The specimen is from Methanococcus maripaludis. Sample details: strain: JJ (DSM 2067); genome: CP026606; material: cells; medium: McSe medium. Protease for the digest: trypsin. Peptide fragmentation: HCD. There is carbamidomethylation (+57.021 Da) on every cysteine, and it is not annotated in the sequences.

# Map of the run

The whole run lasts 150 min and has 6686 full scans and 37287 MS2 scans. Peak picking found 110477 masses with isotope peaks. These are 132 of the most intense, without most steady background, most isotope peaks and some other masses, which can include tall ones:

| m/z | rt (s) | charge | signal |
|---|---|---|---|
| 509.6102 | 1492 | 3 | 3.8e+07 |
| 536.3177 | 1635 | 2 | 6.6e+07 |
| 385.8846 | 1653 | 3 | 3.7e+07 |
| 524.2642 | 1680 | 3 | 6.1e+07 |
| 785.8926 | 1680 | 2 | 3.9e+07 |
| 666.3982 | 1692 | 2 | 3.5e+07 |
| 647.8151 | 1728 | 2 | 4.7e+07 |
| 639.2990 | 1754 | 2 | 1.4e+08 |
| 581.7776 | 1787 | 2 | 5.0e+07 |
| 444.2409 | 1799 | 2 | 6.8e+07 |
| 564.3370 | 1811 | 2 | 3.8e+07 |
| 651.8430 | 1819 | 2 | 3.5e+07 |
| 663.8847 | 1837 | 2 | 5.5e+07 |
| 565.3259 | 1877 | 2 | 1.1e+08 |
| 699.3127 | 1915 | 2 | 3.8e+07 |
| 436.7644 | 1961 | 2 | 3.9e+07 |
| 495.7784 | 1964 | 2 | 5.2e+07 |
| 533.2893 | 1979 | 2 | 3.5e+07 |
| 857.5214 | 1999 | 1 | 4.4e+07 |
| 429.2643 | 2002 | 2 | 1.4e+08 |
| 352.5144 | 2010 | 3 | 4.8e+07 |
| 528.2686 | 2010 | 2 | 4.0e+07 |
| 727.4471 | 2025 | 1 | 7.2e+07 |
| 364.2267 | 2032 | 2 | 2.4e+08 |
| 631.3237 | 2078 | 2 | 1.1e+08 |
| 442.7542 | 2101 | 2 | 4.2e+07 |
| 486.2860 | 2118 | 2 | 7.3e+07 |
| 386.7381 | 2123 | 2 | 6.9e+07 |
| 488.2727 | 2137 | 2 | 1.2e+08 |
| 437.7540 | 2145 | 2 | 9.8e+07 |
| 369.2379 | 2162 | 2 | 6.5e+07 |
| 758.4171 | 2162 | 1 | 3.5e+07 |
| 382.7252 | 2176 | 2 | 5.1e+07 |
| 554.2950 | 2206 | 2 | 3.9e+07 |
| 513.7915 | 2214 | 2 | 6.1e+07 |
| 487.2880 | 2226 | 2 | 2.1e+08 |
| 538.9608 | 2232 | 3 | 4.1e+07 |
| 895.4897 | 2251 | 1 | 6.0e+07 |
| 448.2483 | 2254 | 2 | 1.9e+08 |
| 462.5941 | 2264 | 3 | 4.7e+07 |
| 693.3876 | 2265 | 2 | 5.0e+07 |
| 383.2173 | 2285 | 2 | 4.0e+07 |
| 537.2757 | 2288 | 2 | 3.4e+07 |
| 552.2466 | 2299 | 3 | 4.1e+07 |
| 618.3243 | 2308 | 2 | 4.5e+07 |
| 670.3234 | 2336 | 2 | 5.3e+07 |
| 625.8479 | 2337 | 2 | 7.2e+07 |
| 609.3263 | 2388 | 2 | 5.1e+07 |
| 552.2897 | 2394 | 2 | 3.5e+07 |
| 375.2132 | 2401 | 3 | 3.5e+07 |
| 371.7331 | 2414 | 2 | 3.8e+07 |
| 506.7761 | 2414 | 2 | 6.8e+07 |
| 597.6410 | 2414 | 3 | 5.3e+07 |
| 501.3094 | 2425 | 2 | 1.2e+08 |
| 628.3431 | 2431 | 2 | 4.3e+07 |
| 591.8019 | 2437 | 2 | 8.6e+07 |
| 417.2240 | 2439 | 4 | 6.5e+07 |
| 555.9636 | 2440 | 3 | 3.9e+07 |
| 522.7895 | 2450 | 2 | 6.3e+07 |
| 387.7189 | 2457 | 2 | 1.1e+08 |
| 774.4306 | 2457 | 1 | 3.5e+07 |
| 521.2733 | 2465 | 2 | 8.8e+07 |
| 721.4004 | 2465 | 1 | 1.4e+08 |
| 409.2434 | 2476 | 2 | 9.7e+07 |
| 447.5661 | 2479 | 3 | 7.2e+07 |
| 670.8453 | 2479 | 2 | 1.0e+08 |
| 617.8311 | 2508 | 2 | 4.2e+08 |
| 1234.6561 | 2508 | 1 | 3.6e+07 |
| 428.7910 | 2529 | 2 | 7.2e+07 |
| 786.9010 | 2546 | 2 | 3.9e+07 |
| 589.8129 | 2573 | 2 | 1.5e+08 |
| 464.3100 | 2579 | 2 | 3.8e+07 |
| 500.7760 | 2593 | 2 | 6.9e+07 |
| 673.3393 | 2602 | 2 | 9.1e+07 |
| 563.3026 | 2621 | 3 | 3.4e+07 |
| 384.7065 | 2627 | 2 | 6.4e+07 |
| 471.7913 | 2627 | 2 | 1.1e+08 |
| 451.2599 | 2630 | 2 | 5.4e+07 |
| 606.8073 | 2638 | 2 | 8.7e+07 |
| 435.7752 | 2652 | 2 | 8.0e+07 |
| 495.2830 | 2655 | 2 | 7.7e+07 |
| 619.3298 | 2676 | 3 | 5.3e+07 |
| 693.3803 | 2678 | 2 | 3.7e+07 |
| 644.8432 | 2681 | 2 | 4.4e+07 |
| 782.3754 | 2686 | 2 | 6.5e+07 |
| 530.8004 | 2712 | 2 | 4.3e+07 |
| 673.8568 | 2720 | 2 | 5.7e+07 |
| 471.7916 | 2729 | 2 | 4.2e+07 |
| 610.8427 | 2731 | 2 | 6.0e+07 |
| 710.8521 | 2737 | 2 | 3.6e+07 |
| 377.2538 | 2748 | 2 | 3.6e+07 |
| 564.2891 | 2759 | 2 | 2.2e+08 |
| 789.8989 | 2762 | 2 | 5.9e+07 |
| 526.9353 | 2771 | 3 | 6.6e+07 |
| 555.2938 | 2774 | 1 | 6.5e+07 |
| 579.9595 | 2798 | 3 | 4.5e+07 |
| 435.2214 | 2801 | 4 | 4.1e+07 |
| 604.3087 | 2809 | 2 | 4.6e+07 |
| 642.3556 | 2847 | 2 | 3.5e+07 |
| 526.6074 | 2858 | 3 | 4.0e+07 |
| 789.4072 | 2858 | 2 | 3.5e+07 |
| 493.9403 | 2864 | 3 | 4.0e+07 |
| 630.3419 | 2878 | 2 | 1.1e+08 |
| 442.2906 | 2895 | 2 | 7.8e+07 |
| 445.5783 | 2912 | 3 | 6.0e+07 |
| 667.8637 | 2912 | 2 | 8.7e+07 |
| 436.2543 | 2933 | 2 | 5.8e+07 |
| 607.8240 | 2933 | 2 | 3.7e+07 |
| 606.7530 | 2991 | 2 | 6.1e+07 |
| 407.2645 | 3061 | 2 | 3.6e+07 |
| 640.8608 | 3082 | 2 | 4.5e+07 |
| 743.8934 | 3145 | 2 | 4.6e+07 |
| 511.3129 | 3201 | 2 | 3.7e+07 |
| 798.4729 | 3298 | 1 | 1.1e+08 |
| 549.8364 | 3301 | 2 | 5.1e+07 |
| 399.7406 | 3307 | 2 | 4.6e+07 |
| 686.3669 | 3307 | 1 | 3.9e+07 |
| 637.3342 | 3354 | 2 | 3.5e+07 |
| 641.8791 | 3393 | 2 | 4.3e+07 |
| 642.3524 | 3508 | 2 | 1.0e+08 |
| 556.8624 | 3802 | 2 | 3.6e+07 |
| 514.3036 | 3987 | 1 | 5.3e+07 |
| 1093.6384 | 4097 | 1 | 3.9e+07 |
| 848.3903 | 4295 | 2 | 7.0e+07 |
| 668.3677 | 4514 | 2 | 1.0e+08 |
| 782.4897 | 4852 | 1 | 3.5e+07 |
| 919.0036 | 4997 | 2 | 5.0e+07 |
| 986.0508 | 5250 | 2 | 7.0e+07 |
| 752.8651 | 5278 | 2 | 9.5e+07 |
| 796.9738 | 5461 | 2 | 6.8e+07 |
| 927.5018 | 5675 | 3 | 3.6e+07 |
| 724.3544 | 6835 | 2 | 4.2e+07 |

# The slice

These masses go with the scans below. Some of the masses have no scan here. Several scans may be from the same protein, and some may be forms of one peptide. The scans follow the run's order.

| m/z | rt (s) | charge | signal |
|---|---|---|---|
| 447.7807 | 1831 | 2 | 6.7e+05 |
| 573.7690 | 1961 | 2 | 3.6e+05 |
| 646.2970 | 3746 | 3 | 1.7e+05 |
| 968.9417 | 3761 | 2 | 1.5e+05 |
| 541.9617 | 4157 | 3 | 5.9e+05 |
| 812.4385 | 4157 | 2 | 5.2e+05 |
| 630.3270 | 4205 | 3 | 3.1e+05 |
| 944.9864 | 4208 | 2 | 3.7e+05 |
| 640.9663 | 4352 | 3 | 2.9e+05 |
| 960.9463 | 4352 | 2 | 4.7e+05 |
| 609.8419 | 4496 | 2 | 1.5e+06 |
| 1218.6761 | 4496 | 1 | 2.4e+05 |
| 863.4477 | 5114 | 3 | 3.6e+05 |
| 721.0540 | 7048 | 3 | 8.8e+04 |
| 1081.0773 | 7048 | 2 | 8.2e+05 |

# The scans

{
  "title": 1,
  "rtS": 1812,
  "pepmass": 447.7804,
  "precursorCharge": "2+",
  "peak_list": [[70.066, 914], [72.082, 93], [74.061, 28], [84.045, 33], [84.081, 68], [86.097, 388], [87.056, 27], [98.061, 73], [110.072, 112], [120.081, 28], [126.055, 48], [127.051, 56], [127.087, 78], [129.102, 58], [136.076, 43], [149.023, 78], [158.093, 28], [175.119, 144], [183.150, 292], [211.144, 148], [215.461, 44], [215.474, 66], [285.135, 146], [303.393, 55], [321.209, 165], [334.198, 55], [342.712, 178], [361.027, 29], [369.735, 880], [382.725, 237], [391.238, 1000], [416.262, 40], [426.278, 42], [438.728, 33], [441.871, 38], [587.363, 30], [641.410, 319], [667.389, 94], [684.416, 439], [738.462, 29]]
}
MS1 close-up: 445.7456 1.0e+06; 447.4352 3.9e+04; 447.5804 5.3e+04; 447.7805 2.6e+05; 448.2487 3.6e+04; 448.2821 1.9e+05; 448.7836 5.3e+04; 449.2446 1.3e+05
Ranked matches:
#1 IPPK[+43.0058]QLR, 0.90
Source protein: Protein G-related albumin-binding (GA) module domain-containing protein (HNP85_001675, A0A7J9S0X6)
Peaks accounted for:
- P immonium, 70.07
- Q-NH3 immonium, 84.05
- L/I immonium, 86.10
- y1-NH3, 158.09
- y1, 175.12
- a2, 183.15
- b2, 211.14
- y5-NH3 2+, 334.20
- y5 2+, 342.71
- y6-NH3 2+, 382.73
- y6 2+, 391.24
- y3, 416.26
- y4, 587.36
- y5-NH3, 667.39
- y5, 684.42

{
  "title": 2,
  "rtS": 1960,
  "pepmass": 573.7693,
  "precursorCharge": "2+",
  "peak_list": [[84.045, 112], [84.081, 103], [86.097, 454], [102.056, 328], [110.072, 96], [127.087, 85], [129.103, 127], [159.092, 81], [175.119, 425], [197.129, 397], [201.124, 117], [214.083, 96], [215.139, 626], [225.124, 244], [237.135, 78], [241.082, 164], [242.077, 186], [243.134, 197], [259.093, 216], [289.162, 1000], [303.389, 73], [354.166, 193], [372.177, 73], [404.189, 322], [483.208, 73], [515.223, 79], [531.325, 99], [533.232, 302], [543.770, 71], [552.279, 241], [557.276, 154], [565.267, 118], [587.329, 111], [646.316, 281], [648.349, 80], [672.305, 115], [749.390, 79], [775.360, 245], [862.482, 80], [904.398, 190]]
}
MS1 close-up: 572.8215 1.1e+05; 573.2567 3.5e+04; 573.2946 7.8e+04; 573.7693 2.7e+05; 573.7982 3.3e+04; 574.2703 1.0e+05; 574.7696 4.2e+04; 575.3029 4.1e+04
Ranked matches:
#1 ELEELEN[+0.9840]NR, 0.90
#2 ELEELENN[+0.9840]R, 0.05
Source protein: Protein G-related albumin-binding (GA) module domain-containing protein (HNP85_001675, A0A7J9S0X6)
Peaks accounted for under the best match:
- E-H2O immonium, 84.05
- L/I immonium, 86.10
- a1, 102.06
- y1, 175.12
- a2, 215.14
- b2-H2O, 225.12
- int EE-H2O, 241.08
- b2, 243.13
- int EE, 259.09
- y2, 289.16
- b3-H2O, 354.17
- b3, 372.18
- y3, 404.19
- b4-H2O, 483.21
- y4-H2O, 515.22
- y4, 533.23
- y5, 646.32
- y6, 775.36
- y7, 904.40

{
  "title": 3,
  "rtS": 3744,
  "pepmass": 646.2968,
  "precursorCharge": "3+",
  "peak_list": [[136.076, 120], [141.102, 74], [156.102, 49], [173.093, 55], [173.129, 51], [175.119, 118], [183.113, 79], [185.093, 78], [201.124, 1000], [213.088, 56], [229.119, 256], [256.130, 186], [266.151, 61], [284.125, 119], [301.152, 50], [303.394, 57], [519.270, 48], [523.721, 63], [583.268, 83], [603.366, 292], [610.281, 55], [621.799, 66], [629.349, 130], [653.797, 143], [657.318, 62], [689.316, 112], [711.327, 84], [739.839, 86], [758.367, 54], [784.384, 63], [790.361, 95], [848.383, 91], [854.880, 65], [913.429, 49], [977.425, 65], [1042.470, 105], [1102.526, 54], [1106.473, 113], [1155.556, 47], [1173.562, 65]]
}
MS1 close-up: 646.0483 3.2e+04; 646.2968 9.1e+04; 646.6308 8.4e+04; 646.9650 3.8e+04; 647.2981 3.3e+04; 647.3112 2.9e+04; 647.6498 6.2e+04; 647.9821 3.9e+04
Ranked matches:
#1 DLETTASIEEHQFM[+15.9949]NR, 0.99
Source protein: Adenylate kinase (adkA, Q6LYG0)
Peaks accounted for:
- int TA, 173.09
- y1, 175.12
- a2, 201.12
- b2, 229.12
- y4-CH4SO, 519.27
- y4, 583.27
- y9 2+, 610.28
- y10-CH4SO 2+, 621.80
- y10 2+, 653.80
- y11-CH4SO 2+, 657.32
- y11 2+, 689.32
- y5, 711.33
- y12 2+, 739.84
- y13-CH4SO 2+, 758.37
- y6-CH4SO, 784.38
- y13 2+, 790.36
- y6, 848.38
- y14 2+, 854.88
- y7-CH4SO, 913.43
- y7, 977.43
- y8-CH4SO, 1042.47
- y8, 1106.47
- y9-CH4SO, 1155.56

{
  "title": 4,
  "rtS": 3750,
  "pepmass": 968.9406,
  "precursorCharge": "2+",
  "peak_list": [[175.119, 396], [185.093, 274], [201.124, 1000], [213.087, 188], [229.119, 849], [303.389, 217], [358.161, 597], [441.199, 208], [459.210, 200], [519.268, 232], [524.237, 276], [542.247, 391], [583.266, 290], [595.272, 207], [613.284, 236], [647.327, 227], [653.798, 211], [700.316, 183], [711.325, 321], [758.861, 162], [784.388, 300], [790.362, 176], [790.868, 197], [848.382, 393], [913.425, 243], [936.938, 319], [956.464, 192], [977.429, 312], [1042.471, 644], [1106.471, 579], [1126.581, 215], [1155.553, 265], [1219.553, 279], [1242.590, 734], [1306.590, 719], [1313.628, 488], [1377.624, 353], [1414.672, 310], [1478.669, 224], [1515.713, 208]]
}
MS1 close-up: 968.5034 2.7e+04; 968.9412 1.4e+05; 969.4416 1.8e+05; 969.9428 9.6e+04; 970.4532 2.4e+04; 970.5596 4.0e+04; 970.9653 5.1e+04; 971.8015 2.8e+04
Same neutral mass as scan 3, at another charge and at about the same time. Shared peaks include that scan's y1, y4, y5, y6, y7, y8, y10 2+ and y13 2+.
Ranked matches:
#1 DLETTASIEEHQFM[+15.9949]NR, 0.99
Source protein: Adenylate kinase (adkA, Q6LYG0)
Peaks accounted for:
- y1, 175.12
- a2, 201.12
- b2, 229.12
- b3, 358.16
- b4-H2O, 441.20
- b4, 459.21
- y4-CH4SO, 519.27
- b5-H2O, 542.25
- y4, 583.27
- b6-H2O, 613.28
- y5-CH4SO, 647.33
- y10 2+, 653.80
- b7-H2O, 700.32
- y5, 711.33
- y6-CH4SO, 784.39
- y13 2+, 790.36
- y13 2+ M+1, 790.87
- y6, 848.38
- y7-CH4SO, 913.43
- parent-CH4SO 2+, 936.94
- y7, 977.43
- y8-CH4SO, 1042.47
- y8, 1106.47
- y9-CH4SO, 1155.55
- y9, 1219.55
- y10-CH4SO, 1242.59
- y10, 1306.59
- y11-CH4SO, 1313.63
- y11, 1377.62
- y12-CH4SO, 1414.67
- y12, 1478.67
- y13-CH4SO, 1515.71

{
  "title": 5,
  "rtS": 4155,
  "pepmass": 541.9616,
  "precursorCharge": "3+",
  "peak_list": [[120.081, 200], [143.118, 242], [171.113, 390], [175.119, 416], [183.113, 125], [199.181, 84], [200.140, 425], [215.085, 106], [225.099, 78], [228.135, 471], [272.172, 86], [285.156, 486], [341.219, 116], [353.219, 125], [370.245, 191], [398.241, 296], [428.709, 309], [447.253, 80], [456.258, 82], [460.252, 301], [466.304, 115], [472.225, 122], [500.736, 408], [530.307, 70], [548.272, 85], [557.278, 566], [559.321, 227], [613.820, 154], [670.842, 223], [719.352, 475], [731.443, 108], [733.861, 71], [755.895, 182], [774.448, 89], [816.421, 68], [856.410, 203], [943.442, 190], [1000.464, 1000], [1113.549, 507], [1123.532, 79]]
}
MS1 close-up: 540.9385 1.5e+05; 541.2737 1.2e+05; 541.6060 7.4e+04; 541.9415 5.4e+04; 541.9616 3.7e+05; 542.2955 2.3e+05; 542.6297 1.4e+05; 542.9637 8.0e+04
Ranked matches:
#1 IGLNIIGSHCVGIDR, 0.99
Source protein: Molybdopterin molybdenumtransferase (moeA_1, A0A2L1C939)
Peaks accounted for:
- a2, 143.12
- b2, 171.11
- y1, 175.12
- int LN-CO, 200.14
- int SH, 225.10
- int LN, 228.14
- int GLN, 285.16
- int LNI, 341.22
- a4, 370.25
- b4, 398.24
- y7 2+, 428.71
- y4, 460.25
- y8 2+, 472.23
- y9 2+, 500.74
- y10-H2O 2+, 548.27
- y10 2+, 557.28
- y5, 559.32
- y11 2+, 613.82
- y12 2+, 670.84
- y6, 719.35
- y14 2+, 755.90
- y7, 856.41
- y8, 943.44
- y9, 1000.46
- y10, 1113.55

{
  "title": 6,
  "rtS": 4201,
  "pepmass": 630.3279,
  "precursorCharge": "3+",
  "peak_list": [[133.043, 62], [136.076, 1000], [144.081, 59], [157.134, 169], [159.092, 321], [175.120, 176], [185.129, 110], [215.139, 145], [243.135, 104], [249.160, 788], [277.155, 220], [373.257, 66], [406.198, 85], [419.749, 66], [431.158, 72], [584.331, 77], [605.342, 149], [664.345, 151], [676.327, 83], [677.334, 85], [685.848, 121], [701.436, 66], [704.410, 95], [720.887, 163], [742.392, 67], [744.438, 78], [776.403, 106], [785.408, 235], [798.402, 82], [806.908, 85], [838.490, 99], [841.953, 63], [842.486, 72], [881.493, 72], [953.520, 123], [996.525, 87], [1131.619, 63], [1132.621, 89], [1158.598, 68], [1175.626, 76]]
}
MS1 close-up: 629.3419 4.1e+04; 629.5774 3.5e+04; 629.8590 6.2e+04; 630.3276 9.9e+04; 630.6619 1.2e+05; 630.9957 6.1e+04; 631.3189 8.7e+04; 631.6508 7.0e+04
Ranked matches: no confident match

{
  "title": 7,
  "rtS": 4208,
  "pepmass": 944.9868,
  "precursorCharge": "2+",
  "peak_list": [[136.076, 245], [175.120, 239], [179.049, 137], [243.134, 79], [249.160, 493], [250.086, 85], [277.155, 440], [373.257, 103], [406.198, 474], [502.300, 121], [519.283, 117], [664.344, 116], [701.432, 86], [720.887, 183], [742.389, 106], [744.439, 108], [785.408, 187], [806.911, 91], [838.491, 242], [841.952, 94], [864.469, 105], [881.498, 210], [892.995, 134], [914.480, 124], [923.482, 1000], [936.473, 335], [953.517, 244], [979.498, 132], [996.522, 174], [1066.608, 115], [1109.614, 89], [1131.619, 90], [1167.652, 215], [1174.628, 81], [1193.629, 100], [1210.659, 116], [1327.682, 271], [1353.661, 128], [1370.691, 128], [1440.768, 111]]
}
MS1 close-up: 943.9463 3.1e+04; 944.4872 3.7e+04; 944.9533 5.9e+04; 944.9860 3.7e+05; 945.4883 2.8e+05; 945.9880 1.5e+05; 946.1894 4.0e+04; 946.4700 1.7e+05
Ranked matches:
#1 YLELCTIDHAK[+43.0058]EVVR, 0.85
#2 something unlisted, 0.15
Source protein: Molybdopterin molybdenumtransferase (moeA_1, A0A2L1C939)
Peaks accounted for:
- Y immonium, 136.08
- y1, 175.12
- int LE, 243.13
- a2, 249.16
- b2, 277.16
- y3, 373.26
- b3, 406.20
- y4, 502.30
- b4, 519.28
- y12 2+, 742.39
- y6, 744.44
- y13 2+, 806.91
- y7-NH3, 864.47
- y7, 881.50
- parent-NH3 2+, 936.47
- y8-NH3, 979.50
- y8, 996.52
- y9, 1109.61
- y10-NH3, 1193.63
- y10, 1210.66
- y11-NH3, 1353.66
- y11, 1370.69

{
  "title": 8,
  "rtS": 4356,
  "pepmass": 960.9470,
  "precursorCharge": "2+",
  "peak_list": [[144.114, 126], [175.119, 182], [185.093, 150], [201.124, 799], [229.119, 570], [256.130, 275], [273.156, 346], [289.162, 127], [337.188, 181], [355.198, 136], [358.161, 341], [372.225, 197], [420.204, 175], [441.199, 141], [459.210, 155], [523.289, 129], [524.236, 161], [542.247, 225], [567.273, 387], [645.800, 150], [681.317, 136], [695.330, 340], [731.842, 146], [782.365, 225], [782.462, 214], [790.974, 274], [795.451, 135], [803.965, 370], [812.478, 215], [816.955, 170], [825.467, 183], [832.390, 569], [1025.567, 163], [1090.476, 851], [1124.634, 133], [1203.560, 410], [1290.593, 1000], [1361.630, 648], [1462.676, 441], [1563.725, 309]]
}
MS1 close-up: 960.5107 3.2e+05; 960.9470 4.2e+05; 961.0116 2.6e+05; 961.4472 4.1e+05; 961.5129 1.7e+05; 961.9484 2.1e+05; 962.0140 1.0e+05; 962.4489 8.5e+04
Against scan 4, the neutral mass is about 15.99 Da lighter. The peaks in common include scan 4's b2, b3, b4 and y1. Moved by the same mass: scan 4's y4 to 567.27, y5 to 695.33, y6 to 832.39, y8 to 1090.48, y9 to 1203.56.
Ranked matches:
#1 DLETTASIEEHQFMNR, 0.99
Source protein: Adenylate kinase (adkA, Q6LYG0)
Peaks accounted for:
- y1, 175.12
- a2, 201.12
- b2, 229.12
- y2, 289.16
- b3, 358.16
- y3, 420.20
- b4-H2O, 441.20
- b4, 459.21
- b5-H2O, 542.25
- y4, 567.27
- y10 2+, 645.80
- y11 2+, 681.32
- y5, 695.33
- y12 2+, 731.84
- y13 2+, 782.37
- y6, 832.39
- y8, 1090.48
- y9, 1203.56
- y10, 1290.59
- y11, 1361.63
- y12, 1462.68
- y13, 1563.73

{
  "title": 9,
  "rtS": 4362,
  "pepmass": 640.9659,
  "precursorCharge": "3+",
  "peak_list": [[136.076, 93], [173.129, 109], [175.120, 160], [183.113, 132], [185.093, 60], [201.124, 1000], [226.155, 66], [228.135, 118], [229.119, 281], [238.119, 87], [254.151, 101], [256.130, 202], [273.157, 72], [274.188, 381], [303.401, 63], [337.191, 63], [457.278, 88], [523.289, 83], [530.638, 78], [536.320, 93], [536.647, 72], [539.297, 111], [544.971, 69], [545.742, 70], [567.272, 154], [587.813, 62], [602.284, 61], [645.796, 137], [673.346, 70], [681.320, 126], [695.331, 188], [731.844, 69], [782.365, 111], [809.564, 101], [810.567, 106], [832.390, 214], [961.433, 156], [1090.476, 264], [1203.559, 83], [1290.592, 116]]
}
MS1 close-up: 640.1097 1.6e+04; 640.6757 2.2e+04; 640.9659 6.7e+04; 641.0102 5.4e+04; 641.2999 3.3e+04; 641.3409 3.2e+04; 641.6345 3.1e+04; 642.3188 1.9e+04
Same neutral mass as scan 8, at another charge and at about the same time. Shared peaks include that scan's y6, y8, y9, y10, y10 2+, y11 2+, y12 2+ and y13 2+.
Ranked matches:
#1 DLETTASIEEHQFMNR, 0.99
Source protein: Adenylate kinase (adkA, Q6LYG0)
Peaks accounted for:
- y1, 175.12
- a2, 201.12
- b2, 229.12
- y8 2+, 545.74
- y4, 567.27
- y9 2+, 602.28
- y10 2+, 645.80
- y11 2+, 681.32
- y5, 695.33
- y12 2+, 731.84
- y13 2+, 782.37
- y6, 832.39
- y7, 961.43
- y8, 1090.48
- y9, 1203.56
- y10, 1290.59

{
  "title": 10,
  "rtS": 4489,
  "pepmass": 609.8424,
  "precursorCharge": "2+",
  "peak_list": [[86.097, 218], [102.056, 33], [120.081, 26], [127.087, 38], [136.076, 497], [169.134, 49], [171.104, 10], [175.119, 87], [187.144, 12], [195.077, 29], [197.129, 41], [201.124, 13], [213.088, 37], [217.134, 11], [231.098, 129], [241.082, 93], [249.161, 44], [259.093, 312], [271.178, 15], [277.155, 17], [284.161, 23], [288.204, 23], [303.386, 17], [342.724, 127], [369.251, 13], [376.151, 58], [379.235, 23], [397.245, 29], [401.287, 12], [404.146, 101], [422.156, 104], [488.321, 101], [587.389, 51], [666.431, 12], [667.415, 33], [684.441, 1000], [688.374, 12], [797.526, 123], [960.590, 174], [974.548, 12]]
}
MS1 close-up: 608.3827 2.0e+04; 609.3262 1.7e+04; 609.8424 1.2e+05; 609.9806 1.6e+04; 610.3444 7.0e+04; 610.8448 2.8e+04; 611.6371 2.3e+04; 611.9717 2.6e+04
Ranked matches:
#1 EEYLPVSIIR, 0.99
Source protein: Molybdopterin molybdenumtransferase (moeA_1, A0A2L1C939)
Peaks accounted for:
- L/I immonium, 86.10
- a1, 102.06
- Y immonium, 136.08
- int PV-CO, 169.13
- y1, 175.12
- int PV, 197.13
- int SI, 201.12
- a2, 231.10
- b2-H2O, 241.08
- int YL-CO, 249.16
- b2, 259.09
- y2-NH3, 271.18
- int YL, 277.16
- int PVS, 284.16
- y2, 288.20
- y6 2+, 342.72
- int LPVS, 397.25
- y3, 401.29
- b3-H2O, 404.15
- b3, 422.16
- y4, 488.32
- y5, 587.39
- y6-H2O, 666.43
- y6-NH3, 667.42
- y6, 684.44
- y7, 797.53
- y8, 960.59

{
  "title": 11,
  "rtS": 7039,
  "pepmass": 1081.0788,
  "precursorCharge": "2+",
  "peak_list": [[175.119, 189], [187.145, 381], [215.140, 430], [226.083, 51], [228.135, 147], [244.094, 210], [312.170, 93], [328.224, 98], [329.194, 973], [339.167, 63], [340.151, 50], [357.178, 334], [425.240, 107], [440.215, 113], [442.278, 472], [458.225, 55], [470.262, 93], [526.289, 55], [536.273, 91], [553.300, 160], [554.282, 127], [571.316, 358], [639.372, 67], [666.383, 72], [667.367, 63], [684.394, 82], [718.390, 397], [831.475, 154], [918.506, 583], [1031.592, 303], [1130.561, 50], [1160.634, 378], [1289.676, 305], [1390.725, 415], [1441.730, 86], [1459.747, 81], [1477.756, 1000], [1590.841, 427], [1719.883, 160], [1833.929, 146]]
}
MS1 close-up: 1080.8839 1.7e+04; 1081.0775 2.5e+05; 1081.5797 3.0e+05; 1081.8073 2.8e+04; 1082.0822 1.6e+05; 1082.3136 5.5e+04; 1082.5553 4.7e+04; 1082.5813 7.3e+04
Ranked matches:
#1 TLLNELSTEEISLFELPGR, 0.99
Source protein: Molybdopterin molybdenumtransferase (moeA_1, A0A2L1C939)
Peaks accounted for:
- y1, 175.12
- a2, 187.15
- b2, 215.14
- int NE-H2O, 226.08
- int LN, 228.14
- int NE, 244.09
- y3-NH3, 312.17
- b3, 328.22
- y3, 329.19
- int LNE-H2O, 339.17
- int LNE, 357.18
- b4-NH3, 425.24
- y4, 442.28
- int LLNE, 470.26
- b5-H2O, 553.30
- b5-NH3, 554.28
- b5, 571.32
- b6-H2O, 666.38
- b6-NH3, 667.37
- b6, 684.39
- y6, 718.39
- y7, 831.48
- y8, 918.51
- y9, 1031.59
- b10, 1130.56
- y10, 1160.63
- y11, 1289.68
- y12, 1390.73
- y13-H2O, 1459.75
- y13, 1477.76
- b14, 1590.84
- b15, 1719.88
- y16, 1833.93

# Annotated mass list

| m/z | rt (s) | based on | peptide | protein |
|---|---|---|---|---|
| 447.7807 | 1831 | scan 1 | IPPK[+43.0058]QLR | Protein G-related albumin-binding (GA) module domain-containing protein (A0A7J9S0X6) |
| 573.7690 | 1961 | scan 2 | ELEELEN[+0.9840]NR (site uncertain) | Protein G-related albumin-binding (GA) module domain-containing protein (A0A7J9S0X6) |
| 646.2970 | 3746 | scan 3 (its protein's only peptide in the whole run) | DLETTASIEEHQFM[+15.9949]NR | adkA (rests on one peptide) |
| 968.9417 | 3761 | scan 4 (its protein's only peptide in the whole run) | DLETTASIEEHQFM[+15.9949]NR | adkA (rests on one peptide) |
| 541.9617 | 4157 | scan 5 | IGLNIIGSHCVGIDR | Molybdopterin molybdenumtransferase (A0A2L1C939) |
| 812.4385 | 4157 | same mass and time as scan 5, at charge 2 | IGLNIIGSHCVGIDR | Molybdopterin molybdenumtransferase (A0A2L1C939) |
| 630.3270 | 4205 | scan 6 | unknown | - |
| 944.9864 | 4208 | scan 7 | YLELCTIDHAK[+43.0058]EVVR | Molybdopterin molybdenumtransferase (A0A2L1C939) |
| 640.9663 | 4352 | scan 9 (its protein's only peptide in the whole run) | DLETTASIEEHQFMNR | adkA (rests on one peptide) |
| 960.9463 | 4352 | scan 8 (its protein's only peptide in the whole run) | DLETTASIEEHQFMNR | adkA (rests on one peptide) |
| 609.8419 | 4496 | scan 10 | EEYLPVSIIR | Molybdopterin molybdenumtransferase (A0A2L1C939) |
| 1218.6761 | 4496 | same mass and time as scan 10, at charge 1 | EEYLPVSIIR | Molybdopterin molybdenumtransferase (A0A2L1C939) |
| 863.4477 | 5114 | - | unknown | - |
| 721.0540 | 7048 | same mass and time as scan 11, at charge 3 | TLLNELSTEEISLFELPGR | Molybdopterin molybdenumtransferase (A0A2L1C939) |
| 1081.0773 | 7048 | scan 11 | TLLNELSTEEISLFELPGR | Molybdopterin molybdenumtransferase (A0A2L1C939) |

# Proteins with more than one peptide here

- Scans 1 and 2: 2 peptides of Protein G-related albumin-binding (GA) module domain-containing protein (HNP85_001675, A0A7J9S0X6). These scans cover residues 23-29 and 55-63 of its 382 residues.
- Scans 5, 7, 10 and 11: 4 peptides of Molybdopterin molybdenumtransferase (moeA_1, A0A2L1C939). These scans cover residues 3-36, 337-346 and 397-411 of its 616 residues.